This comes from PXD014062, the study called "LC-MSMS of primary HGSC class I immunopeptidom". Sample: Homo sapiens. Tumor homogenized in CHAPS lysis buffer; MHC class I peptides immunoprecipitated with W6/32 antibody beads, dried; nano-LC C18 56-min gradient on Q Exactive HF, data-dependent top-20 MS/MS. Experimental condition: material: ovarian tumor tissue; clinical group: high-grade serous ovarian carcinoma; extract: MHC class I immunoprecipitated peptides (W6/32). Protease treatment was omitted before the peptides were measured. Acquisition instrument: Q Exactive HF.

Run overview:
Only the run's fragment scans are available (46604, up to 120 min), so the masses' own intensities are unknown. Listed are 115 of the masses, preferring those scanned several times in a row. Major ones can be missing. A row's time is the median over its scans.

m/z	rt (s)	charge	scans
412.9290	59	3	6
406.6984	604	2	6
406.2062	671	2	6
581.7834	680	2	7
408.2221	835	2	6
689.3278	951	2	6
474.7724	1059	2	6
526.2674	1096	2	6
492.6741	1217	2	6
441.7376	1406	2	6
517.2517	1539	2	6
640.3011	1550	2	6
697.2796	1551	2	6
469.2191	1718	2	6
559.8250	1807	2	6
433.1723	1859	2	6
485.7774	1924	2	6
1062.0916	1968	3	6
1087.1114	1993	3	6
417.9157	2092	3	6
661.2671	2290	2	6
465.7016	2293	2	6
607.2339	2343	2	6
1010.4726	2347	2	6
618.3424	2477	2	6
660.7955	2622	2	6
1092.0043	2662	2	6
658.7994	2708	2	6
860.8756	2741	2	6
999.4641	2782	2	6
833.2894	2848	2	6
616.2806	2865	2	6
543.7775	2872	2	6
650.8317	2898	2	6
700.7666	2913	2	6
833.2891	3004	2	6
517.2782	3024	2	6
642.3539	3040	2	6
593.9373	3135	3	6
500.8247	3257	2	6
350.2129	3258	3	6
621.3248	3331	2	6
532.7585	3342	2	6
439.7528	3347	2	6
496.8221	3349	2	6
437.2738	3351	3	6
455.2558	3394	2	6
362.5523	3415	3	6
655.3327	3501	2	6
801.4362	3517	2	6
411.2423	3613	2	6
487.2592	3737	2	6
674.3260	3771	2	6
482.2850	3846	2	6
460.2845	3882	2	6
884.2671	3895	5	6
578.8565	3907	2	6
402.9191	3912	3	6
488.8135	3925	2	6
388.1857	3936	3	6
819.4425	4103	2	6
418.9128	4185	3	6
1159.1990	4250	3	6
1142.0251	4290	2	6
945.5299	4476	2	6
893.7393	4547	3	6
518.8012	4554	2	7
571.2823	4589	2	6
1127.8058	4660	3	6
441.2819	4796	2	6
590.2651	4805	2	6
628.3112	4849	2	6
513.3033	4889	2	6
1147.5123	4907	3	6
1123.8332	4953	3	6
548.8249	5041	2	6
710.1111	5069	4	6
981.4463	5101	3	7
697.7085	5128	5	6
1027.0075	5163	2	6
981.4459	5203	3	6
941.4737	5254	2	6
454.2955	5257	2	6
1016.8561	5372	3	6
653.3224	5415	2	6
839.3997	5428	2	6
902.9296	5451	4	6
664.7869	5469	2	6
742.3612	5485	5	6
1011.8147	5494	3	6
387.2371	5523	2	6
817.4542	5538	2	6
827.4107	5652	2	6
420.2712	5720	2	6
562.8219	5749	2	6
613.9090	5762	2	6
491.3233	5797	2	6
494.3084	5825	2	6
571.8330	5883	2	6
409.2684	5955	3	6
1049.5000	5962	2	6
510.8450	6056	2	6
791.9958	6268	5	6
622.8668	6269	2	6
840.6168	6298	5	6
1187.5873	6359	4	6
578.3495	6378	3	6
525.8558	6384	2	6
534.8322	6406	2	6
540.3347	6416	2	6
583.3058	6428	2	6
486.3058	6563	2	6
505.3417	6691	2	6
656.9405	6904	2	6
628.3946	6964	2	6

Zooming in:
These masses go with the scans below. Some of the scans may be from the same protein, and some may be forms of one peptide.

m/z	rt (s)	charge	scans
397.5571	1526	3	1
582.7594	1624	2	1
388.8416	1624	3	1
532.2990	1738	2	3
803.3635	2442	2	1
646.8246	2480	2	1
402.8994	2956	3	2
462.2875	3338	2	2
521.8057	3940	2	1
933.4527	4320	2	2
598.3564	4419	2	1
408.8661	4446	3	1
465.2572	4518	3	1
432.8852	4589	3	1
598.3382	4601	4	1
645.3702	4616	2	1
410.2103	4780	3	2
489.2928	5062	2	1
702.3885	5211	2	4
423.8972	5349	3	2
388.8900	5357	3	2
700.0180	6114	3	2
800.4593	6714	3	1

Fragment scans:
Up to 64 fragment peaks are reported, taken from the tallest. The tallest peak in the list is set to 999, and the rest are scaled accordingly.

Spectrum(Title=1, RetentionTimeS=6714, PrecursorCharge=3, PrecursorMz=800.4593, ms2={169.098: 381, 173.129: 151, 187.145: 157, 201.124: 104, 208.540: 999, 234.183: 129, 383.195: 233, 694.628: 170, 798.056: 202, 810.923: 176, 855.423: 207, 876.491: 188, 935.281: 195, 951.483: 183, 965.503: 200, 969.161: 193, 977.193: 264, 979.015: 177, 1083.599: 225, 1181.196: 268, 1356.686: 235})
Match: unassigned

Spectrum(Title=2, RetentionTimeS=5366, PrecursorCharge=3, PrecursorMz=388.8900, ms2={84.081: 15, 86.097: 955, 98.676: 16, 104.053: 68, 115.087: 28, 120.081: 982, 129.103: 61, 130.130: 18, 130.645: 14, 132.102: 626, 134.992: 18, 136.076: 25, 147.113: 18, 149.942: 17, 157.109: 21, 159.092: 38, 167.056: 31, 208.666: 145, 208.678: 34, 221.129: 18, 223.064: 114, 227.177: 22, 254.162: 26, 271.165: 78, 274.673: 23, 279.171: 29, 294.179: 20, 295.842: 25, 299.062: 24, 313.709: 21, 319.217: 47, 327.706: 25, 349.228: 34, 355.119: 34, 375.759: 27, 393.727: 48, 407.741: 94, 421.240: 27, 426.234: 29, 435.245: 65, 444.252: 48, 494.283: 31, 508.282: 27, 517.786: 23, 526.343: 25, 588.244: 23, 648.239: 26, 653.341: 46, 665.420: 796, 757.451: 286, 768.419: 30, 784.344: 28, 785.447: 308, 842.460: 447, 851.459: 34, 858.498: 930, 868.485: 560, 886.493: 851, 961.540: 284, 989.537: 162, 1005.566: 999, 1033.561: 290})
Match: RVREIMTFL, 0.90
What each peak is: L/I immonium at 86.097, M immonium at 104.053, F immonium at 120.081, y1 at 132.102, b4^2 at 271.165, y2 at 279.171, b5^2 at 327.706, b8-18^2 at 508.282, a6 at 757.451, b6-17 at 768.419, b6 at 785.447, a7 at 858.498, b7-18 at 868.485, b7 at 886.493, a8 at 1005.566, b8 at 1033.561

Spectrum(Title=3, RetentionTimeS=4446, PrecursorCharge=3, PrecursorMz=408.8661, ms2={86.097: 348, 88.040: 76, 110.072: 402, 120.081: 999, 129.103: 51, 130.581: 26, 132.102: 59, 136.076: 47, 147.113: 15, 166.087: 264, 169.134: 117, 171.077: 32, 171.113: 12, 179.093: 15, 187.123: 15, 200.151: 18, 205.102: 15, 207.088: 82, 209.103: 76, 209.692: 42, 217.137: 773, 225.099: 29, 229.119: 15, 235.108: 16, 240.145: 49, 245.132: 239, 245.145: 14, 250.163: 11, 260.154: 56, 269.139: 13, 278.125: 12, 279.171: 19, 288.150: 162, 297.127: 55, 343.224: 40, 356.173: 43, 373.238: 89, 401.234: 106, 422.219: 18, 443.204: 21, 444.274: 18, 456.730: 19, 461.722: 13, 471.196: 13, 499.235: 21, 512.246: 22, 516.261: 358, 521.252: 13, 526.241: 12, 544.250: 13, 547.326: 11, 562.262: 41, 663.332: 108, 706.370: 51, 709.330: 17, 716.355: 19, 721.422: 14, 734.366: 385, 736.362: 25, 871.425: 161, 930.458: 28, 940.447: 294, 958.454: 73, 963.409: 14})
Match: RMIDFAHSTF, 0.99
What each peak is: L/I immonium at 86.097, D immonium at 88.040, H immonium at 110.072, F immonium at 120.081, y1 at 166.087, int HS-18 at 207.088, int AH at 209.103, int MI-28 at 217.137, int HS at 225.099, int ID at 229.119, int MI at 245.132, a2 at 260.154, b2 at 288.150, int FAH at 356.173, a3 at 373.238, b3 at 401.234, int FAHS at 443.204, int DFAH at 471.196, b4-17 at 499.235, b4 at 516.261, b9-18^2 at 521.252, y5-18 at 544.250, y5 at 562.262, b5 at 663.332, a6 at 706.370, y6 at 709.330, b6-18 at 716.355, b6 at 734.366, b7 at 871.425, a8 at 930.458, b8-18 at 940.447, b8 at 958.454

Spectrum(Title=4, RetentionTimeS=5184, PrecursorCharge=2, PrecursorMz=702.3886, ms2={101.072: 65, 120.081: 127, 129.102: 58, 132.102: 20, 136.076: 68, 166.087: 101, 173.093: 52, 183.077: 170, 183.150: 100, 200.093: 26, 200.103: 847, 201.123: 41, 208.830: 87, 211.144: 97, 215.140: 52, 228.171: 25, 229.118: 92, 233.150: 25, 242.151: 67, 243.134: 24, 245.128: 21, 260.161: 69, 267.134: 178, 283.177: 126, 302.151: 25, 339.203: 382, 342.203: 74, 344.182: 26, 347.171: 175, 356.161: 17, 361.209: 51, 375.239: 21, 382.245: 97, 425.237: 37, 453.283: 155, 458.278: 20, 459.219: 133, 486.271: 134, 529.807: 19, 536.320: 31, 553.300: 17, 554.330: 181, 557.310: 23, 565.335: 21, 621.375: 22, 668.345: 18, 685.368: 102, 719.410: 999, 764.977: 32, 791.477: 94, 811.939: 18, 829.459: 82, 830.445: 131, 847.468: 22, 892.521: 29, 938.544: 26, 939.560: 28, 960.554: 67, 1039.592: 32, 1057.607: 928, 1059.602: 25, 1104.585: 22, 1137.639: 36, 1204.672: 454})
Match: AQFPLQPGKVATF, 0.99
What each peak is: Q immonium at 101.072, F immonium at 120.081, y1 at 166.087, int AT at 173.093, b2-17 at 183.077, int PL-28 at 183.150, b2 at 200.103, int PL at 211.144, int KV at 228.171, int LQ at 242.151, int FP at 245.128, y2 at 267.134, int PGK at 283.177, int PLQ at 339.203, b3 at 347.171, int PGKV at 382.245, int PGKVA at 453.283, int QFPL at 486.271, int PGKVAT at 554.330, b5 at 557.310, y5 at 565.335, int PLQPGK at 621.375, b6-17 at 668.345, b6 at 685.368, y7 at 719.410, y8-18 at 829.459, y8-17 at 830.445, y8 at 847.468, y9 at 960.554, y10-18 at 1039.592, y10 at 1057.607, b11 at 1137.639, y11 at 1204.672

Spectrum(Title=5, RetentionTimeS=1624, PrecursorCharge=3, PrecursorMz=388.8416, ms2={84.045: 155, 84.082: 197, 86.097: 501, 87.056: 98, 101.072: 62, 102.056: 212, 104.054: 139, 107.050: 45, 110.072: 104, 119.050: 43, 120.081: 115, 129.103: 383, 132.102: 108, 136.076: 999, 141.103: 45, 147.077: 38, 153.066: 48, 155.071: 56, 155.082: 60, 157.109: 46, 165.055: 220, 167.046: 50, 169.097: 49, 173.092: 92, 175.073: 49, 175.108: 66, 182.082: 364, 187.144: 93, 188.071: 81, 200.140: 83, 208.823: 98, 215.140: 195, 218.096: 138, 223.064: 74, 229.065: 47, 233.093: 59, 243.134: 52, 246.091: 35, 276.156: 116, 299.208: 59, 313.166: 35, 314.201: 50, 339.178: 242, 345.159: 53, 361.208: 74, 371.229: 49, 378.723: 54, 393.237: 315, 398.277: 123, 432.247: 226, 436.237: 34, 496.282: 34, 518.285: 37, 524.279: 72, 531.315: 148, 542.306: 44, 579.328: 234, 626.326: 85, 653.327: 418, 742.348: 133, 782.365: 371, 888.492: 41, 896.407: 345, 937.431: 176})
Match: RVHMEENSY, 0.99
What each peak is: E-18 immonium at 84.045, N immonium at 87.056, E immonium at 102.056, M immonium at 104.054, H immonium at 110.072, Y immonium at 136.076, y1 at 182.082, b3 at 393.237, a4 at 496.282, b4 at 524.279, b5 at 653.327, b6 at 782.365, b7 at 896.407

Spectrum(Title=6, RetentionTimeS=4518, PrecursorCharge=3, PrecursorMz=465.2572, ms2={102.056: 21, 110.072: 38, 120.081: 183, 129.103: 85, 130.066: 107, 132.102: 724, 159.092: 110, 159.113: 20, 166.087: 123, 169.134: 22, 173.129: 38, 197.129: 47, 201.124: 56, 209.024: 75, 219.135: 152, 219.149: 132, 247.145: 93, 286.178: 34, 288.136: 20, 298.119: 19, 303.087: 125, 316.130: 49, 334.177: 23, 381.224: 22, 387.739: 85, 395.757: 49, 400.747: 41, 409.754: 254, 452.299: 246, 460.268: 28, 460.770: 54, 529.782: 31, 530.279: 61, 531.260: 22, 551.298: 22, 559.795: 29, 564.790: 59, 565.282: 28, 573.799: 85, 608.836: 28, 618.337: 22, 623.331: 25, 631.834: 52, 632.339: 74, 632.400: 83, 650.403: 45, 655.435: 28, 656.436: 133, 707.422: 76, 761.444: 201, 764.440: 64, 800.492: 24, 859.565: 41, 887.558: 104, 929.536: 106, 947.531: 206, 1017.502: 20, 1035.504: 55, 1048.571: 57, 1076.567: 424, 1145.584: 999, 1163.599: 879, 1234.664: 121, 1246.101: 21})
Match: KPRHIEWESVL, 0.99
What each peak is: E immonium at 102.056, H immonium at 110.072, y1 at 132.102, W immonium at 159.092, int EW-28 at 288.136, int EW-18 at 298.119, int EW at 316.130, b6^2 at 381.224, b8-18^2 at 529.782, b10^2 at 631.834, b10^2+i at 632.339, b5 at 632.400, b6 at 761.444, b7 at 947.531, a8 at 1048.571, b8 at 1076.567, b9-18 at 1145.584, b9 at 1163.599

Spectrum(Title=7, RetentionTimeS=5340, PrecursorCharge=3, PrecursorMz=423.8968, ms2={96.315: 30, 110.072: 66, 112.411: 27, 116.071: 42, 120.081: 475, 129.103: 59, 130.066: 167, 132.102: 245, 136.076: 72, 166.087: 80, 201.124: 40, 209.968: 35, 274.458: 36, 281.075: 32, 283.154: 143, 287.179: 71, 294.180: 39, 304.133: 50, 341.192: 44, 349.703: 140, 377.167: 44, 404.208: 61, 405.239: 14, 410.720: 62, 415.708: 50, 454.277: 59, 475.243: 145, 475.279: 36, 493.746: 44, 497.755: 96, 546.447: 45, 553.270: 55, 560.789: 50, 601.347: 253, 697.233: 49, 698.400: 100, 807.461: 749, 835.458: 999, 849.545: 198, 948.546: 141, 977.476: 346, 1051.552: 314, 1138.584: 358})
Match: SPRIFPHLCSL, 0.99
What each peak is: H immonium at 110.072, F immonium at 120.081, y1 at 132.102, y2-18 at 201.124, y3-18 at 304.133, b3 at 341.192, b6^2 at 349.703, b4 at 454.277, b10-18^2 at 560.789, b5 at 601.347, b6 at 698.400, a7 at 807.461, b7 at 835.458, b8 at 948.546, b9 at 1051.552, b10 at 1138.584

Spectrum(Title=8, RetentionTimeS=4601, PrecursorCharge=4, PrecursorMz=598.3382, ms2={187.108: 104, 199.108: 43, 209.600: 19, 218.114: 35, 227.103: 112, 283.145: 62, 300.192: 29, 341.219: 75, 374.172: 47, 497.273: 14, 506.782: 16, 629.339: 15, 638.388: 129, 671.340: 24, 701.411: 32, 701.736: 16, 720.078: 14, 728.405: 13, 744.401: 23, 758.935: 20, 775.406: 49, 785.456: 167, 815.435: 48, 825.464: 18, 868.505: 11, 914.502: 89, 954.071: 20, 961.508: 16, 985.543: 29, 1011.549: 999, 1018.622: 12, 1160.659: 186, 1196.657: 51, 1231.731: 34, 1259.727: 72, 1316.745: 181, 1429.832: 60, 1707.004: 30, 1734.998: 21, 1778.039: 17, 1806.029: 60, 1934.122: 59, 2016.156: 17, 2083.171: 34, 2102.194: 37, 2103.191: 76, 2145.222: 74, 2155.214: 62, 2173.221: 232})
Match: FYKGIRPAINVGLSVSRVGSAAQ, 0.90
What each peak is: y2 at 218.114, a2 at 283.145, int LSV at 300.192, b14^2 at 758.935, y8 at 775.406, y10 at 961.508, b10 at 1160.659, a11 at 1231.731, b11 at 1259.727, b12 at 1316.745, b13 at 1429.832, b20 at 2102.194, b20+i at 2103.191, a21 at 2145.222, b21-18 at 2155.214, b21 at 2173.221
Further peaks fit a co-eluting peptide: SVPEFPLSPPK [z=2] - b2 at 187.108, y3 at 341.219, y6 at 638.388, y7 at 785.456, y8 at 914.502, y9 at 1011.549

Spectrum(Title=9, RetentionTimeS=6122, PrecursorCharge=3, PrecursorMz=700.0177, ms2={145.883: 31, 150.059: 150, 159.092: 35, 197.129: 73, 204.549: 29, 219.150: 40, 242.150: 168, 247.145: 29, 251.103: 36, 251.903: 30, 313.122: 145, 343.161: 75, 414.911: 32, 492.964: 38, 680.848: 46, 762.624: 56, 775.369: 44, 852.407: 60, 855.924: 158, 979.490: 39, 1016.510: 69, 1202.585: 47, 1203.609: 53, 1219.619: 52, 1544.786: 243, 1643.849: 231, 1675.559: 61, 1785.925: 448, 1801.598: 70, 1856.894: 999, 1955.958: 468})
Match: AAVFVDRAGEWKLGGLDYM, 0.90
What each peak is: y1 at 150.059, W immonium at 159.092, int VF-28 at 219.150, b3 at 242.150, int VF at 247.145, y2 at 313.122, int GGLD at 343.161, b10 at 1016.510, b11 at 1202.585, b17 at 1785.925, y16 at 1856.894, y17 at 1955.958

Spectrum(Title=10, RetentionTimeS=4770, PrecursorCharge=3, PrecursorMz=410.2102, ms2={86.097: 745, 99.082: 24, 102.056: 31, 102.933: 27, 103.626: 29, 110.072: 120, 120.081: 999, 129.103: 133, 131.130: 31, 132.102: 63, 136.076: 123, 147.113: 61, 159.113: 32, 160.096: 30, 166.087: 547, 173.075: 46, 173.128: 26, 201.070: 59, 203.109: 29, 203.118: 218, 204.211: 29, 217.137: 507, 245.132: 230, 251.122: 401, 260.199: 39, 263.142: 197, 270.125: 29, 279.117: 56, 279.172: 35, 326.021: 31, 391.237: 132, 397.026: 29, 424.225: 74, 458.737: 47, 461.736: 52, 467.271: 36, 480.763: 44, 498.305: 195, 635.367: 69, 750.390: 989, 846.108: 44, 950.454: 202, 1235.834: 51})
Match: RLIDHDPCLF, 0.99
What each peak is: L/I immonium at 86.097, H immonium at 110.072, F immonium at 120.081, y1 at 166.087, int PC-28 at 173.075, int PC at 201.070, y2 at 279.172, b7^2 at 424.225, b4 at 498.305, b5 at 635.367, b6 at 750.390, b8 at 950.454

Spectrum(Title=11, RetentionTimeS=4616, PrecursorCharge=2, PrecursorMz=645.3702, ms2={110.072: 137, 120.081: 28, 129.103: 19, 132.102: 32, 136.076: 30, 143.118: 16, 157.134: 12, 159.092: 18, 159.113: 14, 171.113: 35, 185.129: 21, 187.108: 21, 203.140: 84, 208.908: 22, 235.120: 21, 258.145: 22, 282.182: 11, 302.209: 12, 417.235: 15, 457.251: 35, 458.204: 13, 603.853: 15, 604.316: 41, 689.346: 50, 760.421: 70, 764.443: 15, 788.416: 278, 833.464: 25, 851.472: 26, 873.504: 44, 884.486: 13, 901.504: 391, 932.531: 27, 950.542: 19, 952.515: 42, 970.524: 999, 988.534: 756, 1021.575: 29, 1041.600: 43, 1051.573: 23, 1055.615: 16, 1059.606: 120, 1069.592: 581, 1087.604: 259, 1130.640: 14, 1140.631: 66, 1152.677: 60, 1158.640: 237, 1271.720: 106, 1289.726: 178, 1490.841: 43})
Match: HPRSPNVLSVAL, 0.99
What each peak is: H immonium at 110.072, y1 at 132.102, int VA-28 at 143.118, int SV-28 at 159.113, int VA at 171.113, y2-18 at 185.129, int SV at 187.108, y2 at 203.140, b2 at 235.120, int SVA at 258.145, y3 at 302.209, b6 at 689.346, a7 at 760.421, b7 at 788.416, a8 at 873.504, b8 at 901.504, b9-18 at 970.524, b9 at 988.534, y10 at 1055.615, a10 at 1059.606, b10-18 at 1069.592, b10 at 1087.604, a11 at 1130.640, b11-18 at 1140.631, y11 at 1152.677, b11 at 1158.640

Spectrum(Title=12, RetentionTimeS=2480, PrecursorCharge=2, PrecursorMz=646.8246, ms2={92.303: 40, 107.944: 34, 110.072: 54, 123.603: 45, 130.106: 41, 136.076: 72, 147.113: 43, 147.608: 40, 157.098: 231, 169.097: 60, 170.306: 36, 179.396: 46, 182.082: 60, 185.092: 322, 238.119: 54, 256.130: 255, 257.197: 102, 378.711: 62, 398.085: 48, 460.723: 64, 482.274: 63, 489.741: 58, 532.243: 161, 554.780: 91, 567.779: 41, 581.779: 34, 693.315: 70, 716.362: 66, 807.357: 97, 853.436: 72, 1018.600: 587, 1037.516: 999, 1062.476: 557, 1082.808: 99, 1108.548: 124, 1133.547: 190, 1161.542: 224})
Match: SPAPSHAYHGGVL, 0.99
What each peak is: H immonium at 110.072, Y immonium at 136.076, a2 at 157.098, int PA at 169.097, b2 at 185.092, b3-18 at 238.119, b3 at 256.130, y5 at 482.274, y11^2 at 554.780, int PSHAYH at 693.315, y8 at 853.436, y10 at 1037.516, b11 at 1062.476, y11 at 1108.548, a12 at 1133.547, b12 at 1161.542

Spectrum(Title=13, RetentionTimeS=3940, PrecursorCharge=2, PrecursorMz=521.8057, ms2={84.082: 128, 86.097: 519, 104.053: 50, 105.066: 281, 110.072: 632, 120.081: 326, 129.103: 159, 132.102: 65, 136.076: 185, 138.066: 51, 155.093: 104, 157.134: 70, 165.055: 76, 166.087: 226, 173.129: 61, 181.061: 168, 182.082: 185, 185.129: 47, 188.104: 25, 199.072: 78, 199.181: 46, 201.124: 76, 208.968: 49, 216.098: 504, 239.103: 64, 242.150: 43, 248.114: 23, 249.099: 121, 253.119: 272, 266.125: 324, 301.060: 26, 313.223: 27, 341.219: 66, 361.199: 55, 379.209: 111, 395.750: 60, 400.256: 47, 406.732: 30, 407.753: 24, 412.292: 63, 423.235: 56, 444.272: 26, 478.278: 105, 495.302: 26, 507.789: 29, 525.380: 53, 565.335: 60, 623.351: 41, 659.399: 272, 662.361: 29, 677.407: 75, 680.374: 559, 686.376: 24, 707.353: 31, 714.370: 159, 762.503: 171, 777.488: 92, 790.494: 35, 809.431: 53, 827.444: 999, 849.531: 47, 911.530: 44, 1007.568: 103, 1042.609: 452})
Match: HQIVKALSF, 0.99
What each peak is: K-17 immonium at 84.082, L/I immonium at 86.097, H immonium at 110.072, F immonium at 120.081, y1 at 166.087, b2-18 at 248.114, b2-17 at 249.099, y2 at 253.119, b2 at 266.125, int KAL at 313.223, int QIV at 341.219, b3-18 at 361.199, b3 at 379.209, b7^2 at 395.750, int KALS at 400.256, int IVKA at 412.292, y8-18^2 at 444.272, b4 at 478.278, y5 at 565.335, b6-18 at 659.399, b6 at 677.407, a7 at 762.503, y7 at 777.488, b7 at 790.494, p at 1042.609

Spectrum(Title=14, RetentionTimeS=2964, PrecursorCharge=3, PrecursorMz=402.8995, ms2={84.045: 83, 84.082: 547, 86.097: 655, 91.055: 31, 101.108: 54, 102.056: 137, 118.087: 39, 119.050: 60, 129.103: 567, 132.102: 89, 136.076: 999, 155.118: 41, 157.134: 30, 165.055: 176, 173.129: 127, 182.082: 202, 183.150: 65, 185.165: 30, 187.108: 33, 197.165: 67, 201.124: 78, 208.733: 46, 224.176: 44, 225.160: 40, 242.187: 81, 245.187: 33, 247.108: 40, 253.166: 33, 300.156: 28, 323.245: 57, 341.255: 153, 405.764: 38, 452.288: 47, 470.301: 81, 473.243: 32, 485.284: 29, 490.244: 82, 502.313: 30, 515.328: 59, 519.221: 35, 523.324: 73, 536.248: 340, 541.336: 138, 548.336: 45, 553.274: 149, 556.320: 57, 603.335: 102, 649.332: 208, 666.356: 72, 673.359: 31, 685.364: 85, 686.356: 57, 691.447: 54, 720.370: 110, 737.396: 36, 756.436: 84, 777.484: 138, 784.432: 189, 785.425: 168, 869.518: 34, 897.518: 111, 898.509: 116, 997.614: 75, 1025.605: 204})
Match: KLVEAIRTNY, 0.99
What each peak is: E-18 immonium at 84.045, K-17 immonium at 84.082, L/I immonium at 86.097, a1 at 101.108, E immonium at 102.056, Y immonium at 136.076, y1 at 182.082, b2-18 at 224.176, b2-17 at 225.160, b2 at 242.187, int VEA at 300.156, b3-18 at 323.245, b3 at 341.255, b7^2 at 405.764, b4-18 at 452.288, b4 at 470.301, int IRTN at 485.284, b5-18 at 523.324, y4-17 at 536.248, b5 at 541.336, y4 at 553.274, y5-17 at 649.332, y5 at 666.356, y6-17 at 720.370, y6 at 737.396, a9 at 997.614, b9 at 1025.605

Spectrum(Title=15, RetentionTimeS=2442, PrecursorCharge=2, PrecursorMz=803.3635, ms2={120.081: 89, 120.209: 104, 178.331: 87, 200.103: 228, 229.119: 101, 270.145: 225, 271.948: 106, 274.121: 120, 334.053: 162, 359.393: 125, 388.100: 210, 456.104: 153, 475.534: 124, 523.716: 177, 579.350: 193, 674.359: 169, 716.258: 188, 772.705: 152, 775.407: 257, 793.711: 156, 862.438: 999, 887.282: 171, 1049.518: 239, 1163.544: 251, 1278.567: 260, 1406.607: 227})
Match: AQQDDWSTGGQVSRA, 0.90
What each peak is: b2 at 200.103, int WS at 274.121, y7 at 674.359, y8 at 775.407, y9 at 862.438, y11 at 1163.544, y12 at 1278.567

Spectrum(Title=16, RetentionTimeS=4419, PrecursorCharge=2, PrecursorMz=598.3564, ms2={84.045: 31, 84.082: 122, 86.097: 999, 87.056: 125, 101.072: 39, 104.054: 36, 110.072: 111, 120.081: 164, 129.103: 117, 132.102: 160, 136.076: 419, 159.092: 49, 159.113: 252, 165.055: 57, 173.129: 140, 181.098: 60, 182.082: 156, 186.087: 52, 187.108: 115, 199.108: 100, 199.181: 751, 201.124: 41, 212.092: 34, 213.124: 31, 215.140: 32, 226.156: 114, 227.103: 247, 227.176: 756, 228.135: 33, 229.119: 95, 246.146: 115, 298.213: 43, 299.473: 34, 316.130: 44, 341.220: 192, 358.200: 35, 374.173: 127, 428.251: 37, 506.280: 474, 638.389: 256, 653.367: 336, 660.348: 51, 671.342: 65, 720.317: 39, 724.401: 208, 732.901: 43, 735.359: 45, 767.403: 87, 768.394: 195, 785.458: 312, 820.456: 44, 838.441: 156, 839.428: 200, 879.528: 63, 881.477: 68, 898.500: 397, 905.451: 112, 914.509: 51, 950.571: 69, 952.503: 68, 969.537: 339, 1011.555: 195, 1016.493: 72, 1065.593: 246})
Match: LLAPKLNEANL, 0.99
What each peak is: E-18 immonium at 84.045, K-17 immonium at 84.082, L/I immonium at 86.097, N immonium at 87.056, y1 at 132.102, int AN at 186.087, a2 at 199.181, int PK at 226.156, b2 at 227.176, y2-18 at 228.135, y2-17 at 229.119, y2 at 246.146, b3 at 298.213, int PKLNEA at 653.367, b8 at 879.528, y8-17 at 881.477, y8 at 898.500, b9 at 950.571, y9-17 at 952.503, y9 at 969.537, y10-17 at 1065.593
Further peaks fit a co-eluting peptide: SVPEFPLSPPK [z=2] - b2 at 187.108, y3 at 341.220, y4 at 428.251, y6 at 638.389, y7 at 785.458, y9 at 1011.555

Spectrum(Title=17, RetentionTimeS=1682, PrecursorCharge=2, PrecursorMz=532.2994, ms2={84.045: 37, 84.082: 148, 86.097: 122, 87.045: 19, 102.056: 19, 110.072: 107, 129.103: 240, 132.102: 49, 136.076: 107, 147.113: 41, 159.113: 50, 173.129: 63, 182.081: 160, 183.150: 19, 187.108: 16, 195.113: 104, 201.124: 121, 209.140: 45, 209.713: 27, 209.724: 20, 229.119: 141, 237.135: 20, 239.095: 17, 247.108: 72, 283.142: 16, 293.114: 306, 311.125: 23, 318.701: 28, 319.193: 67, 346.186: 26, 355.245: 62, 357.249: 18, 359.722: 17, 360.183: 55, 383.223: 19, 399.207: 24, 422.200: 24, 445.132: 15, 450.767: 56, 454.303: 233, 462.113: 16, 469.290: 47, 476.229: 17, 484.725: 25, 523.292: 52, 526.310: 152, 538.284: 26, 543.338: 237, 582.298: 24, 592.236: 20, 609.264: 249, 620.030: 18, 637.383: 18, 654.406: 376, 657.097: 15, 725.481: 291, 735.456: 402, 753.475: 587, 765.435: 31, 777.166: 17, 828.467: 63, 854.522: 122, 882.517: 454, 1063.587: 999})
Match: RVVNGKVEY, 0.99
What each peak is: E-18 immonium at 84.045, K-17 immonium at 84.082, E immonium at 102.056, Y immonium at 136.076, y1 at 182.081, int VE-28 at 201.124, int VE at 229.119, y2-18 at 293.114, y2 at 311.125, b6-18^2 at 318.701, b6-17^2 at 319.193, b3 at 355.245, b4 at 469.290, p-18^2 at 523.292, b5 at 526.310, y4 at 538.284, b6-17 at 637.383, b6 at 654.406, a7 at 725.481, b7 at 753.475, a8 at 854.522, b8 at 882.517, p at 1063.587

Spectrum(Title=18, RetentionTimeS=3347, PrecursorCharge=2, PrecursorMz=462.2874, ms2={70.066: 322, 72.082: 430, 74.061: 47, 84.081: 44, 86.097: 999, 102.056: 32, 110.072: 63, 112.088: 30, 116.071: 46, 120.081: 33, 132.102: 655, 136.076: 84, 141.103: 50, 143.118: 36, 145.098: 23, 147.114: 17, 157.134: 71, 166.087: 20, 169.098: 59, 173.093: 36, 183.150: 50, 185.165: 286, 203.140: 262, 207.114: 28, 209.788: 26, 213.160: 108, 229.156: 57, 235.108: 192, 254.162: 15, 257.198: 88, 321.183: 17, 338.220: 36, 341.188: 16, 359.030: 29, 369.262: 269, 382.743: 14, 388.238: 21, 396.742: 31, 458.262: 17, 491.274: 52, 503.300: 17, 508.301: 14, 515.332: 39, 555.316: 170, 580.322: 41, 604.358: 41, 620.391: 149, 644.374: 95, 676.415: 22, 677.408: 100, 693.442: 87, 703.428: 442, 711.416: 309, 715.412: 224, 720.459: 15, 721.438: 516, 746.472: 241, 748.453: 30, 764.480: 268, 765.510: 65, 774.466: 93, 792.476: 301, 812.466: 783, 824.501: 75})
Match: VLRPPGTAL, 0.99
What each peak is: P immonium at 70.066, V immonium at 72.082, T immonium at 74.061, L/I immonium at 86.097, R-17 immonium at 112.088, y1 at 132.102, int TA-28 at 145.098, int TA at 173.093, a2 at 185.165, y2 at 203.140, b2 at 213.160, int RP at 254.162, b3 at 369.262, b8^2 at 396.742, y5 at 458.262, y6 at 555.316, b6 at 620.391, a7 at 693.442, b7-18 at 703.428, y7 at 711.416, b7 at 721.438, a8 at 764.480, b8-18 at 774.466, b8 at 792.476, y8 at 824.501

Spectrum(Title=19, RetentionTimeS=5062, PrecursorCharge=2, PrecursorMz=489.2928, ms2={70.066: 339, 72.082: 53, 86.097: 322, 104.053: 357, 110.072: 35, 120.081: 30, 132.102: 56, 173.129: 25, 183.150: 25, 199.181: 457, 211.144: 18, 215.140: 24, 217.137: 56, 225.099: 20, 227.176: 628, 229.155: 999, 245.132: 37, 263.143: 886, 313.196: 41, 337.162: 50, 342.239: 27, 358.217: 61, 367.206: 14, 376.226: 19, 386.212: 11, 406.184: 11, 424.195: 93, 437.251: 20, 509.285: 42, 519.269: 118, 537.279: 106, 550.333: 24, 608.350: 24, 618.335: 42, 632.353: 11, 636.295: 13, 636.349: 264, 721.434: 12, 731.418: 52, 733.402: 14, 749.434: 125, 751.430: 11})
Match: AQHSIVLPL, 0.99
What each peak is: P immonium at 70.066, V immonium at 72.082, L/I immonium at 86.097, H immonium at 110.072, y1 at 132.102, y2-18 at 211.144, int HS at 225.099, y2 at 229.155, b3 at 337.162, y3 at 342.239, b4-18 at 406.184, b4 at 424.195, int HSIV at 437.251, a5 at 509.285, b5-18 at 519.269, b5 at 537.279, a6 at 608.350, b6-18 at 618.335, b6 at 636.349, a7 at 721.434, b7-18 at 731.418, b7 at 749.434

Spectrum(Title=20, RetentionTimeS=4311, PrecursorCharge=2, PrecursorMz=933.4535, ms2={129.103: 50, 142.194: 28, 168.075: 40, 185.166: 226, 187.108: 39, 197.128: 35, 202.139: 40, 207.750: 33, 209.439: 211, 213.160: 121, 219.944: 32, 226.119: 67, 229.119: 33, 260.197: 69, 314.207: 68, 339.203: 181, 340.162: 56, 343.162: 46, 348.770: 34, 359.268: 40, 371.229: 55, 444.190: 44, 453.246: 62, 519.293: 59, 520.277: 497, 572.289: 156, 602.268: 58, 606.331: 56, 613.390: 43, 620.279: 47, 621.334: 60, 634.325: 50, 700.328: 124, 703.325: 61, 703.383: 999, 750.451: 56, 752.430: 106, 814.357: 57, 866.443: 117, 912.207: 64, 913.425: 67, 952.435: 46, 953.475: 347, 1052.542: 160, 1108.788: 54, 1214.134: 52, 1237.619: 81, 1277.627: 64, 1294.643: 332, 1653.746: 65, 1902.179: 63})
Match: VLDDEGGQVSYPSMQKI, 0.99
What each peak is: a2 at 185.166, int VS at 187.108, b2 at 213.160, int LD at 229.119, y2 at 260.197, y3-17 at 371.229, int PSMQ at 444.190, y4 at 519.293, int PSMQK at 572.289, y5 at 606.331, y6 at 703.383, b8 at 814.357, y7 at 866.443, b9 at 913.425, y8 at 953.475, y9 at 1052.542, y11 at 1237.619, y12-17 at 1277.627, y12 at 1294.643, y15 at 1653.746

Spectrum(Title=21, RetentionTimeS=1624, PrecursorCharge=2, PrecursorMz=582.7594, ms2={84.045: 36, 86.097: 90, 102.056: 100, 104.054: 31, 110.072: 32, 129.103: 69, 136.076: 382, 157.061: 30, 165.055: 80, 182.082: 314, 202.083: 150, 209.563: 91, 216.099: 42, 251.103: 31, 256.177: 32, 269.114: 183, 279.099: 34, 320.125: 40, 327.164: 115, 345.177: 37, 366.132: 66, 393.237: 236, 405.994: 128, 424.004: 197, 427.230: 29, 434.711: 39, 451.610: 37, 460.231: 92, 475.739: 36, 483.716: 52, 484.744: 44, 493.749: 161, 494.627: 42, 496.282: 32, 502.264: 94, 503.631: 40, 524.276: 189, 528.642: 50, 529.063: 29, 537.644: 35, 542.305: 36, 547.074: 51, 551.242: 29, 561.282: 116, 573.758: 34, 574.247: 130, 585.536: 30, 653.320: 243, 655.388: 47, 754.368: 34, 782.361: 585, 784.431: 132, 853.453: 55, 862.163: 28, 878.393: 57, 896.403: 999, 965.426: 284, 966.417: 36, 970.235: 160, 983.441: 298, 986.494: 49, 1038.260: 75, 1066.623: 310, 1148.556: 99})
Same neutral mass as scan 5, at another charge and at about the same time. Shared peaks include that scan's b3, b4, b5, b6, b7 and y1.
Match: RVHMEENSY, 0.99
What each peak is: E-18 immonium at 84.045, E immonium at 102.056, M immonium at 104.054, H immonium at 110.072, Y immonium at 136.076, y1 at 182.082, int NS at 202.083, y2-18 at 251.103, b2 at 256.177, y2 at 269.114, b5^2 at 327.164, y3-17 at 366.132, b3 at 393.237, a4 at 496.282, b4 at 524.276, p-18^2 at 573.758, p-17^2 at 574.247, b5 at 653.320, a6 at 754.368, b6 at 782.361, b7-18 at 878.393, b7 at 896.403, b8-18 at 965.426, b8-17 at 966.417, b8 at 983.441

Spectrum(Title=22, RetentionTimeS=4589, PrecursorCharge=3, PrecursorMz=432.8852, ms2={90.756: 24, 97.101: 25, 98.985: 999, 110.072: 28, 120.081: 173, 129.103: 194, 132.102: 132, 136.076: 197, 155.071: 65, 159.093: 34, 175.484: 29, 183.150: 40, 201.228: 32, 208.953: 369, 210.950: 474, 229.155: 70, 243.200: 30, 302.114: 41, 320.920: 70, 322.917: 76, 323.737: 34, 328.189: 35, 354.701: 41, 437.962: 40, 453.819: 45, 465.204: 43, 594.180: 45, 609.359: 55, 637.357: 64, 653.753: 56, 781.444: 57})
Match: none found

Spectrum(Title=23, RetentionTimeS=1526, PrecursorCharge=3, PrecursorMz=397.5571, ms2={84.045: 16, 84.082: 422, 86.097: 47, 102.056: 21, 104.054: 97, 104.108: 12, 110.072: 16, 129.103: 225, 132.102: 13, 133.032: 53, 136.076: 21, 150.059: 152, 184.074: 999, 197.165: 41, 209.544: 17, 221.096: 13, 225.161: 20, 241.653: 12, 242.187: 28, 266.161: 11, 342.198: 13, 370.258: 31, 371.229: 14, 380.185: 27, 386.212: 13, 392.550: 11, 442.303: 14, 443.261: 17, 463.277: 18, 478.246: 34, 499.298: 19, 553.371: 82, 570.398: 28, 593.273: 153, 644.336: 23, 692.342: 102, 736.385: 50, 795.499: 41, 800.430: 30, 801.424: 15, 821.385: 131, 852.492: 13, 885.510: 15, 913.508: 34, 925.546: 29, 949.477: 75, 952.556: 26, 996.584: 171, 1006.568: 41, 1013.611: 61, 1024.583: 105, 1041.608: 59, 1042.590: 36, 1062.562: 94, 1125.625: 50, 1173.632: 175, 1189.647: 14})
Match: KLKEVDRTAM, 0.99
What each peak is: E-18 immonium at 84.045, K-17 immonium at 84.082, L/I immonium at 86.097, E immonium at 102.056, M immonium at 104.054, y1 at 150.059, y2 at 221.096, b2-17 at 225.161, b4-17^2 at 241.653, b2 at 242.187, int LKE at 371.229, y4 at 478.246, y5 at 593.273, y6 at 692.342, y7 at 821.385, b7-17 at 852.492, y8 at 949.477, b8-18 at 952.556, a9 at 1013.611, b9-17 at 1024.583, b9 at 1041.608, y9 at 1062.562

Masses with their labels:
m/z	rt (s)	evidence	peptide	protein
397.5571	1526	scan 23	KLKEVDRTAM	SEC31A
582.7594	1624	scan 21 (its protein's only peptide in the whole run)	RVHMEENSY	ZNF112 (rests on one peptide)
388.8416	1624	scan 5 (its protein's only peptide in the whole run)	RVHMEENSY	ZNF112 (rests on one peptide)
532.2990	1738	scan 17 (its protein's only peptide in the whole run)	RVVNGKVEY	CBX3 (rests on one peptide)
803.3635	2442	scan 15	AQQDDWSTGGQVSRA	SCYL1
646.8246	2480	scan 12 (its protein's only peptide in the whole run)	SPAPSHAYHGGVL	ANO1 (rests on one peptide)
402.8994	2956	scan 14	KLVEAIRTNY	RPL7A
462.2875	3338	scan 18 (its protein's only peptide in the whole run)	VLRPPGTAL	C2CD4A (rests on one peptide)
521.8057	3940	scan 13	HQIVKALSF	SCYL1
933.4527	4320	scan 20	VLDDEGGQVSYPSMQKI	CTNND1
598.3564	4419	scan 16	LLAPKLNEANL	SCYL1
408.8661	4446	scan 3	RMIDFAHSTF	IP6K1
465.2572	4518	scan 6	KPRHIEWESVL	CTNND1
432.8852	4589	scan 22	not assigned	-
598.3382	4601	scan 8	FYKGIRPAINVGLSVSRVGSAAQ	ATP5F1A
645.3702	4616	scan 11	HPRSPNVLSVAL	HIF1A
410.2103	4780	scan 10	RLIDHDPCLF	ASPM
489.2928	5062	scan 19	AQHSIVLPL	SEC31A
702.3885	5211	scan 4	AQFPLQPGKVATF	TRAPPC9
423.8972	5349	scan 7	SPRIFPHLCSL	ZNF638
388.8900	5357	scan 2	RVREIMTFL	ASPM
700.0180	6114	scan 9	AAVFVDRAGEWKLGGLDYM	SCYL1
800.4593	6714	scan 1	not assigned	-

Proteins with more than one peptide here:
- Scans 2 and 10: 2 peptides of Abnormal spindle-like microcephaly-associated protein (ASPM, Q8IZT6). These scans cover residues 117-125 and 904-913 of its 3477 residues.
- Scans 6 and 20: 2 peptides of Catenin delta-1 (CTNND1, O60716). These scans cover residues 517-527 and 952-968 of its 968 residues.
- Scans 9, 13, 15 and 16: 4 peptides of N-terminal kinase-like protein (SCYL1, Q96KG9). These scans cover residues 122-130, 145-163, 414-424 and 661-675 of its 808 residues.
- Scans 19 and 23: 2 peptides of Protein transport protein Sec31A (SEC31A, O94979). These scans cover residues 2-11 and 375-383 of its 1220 residues.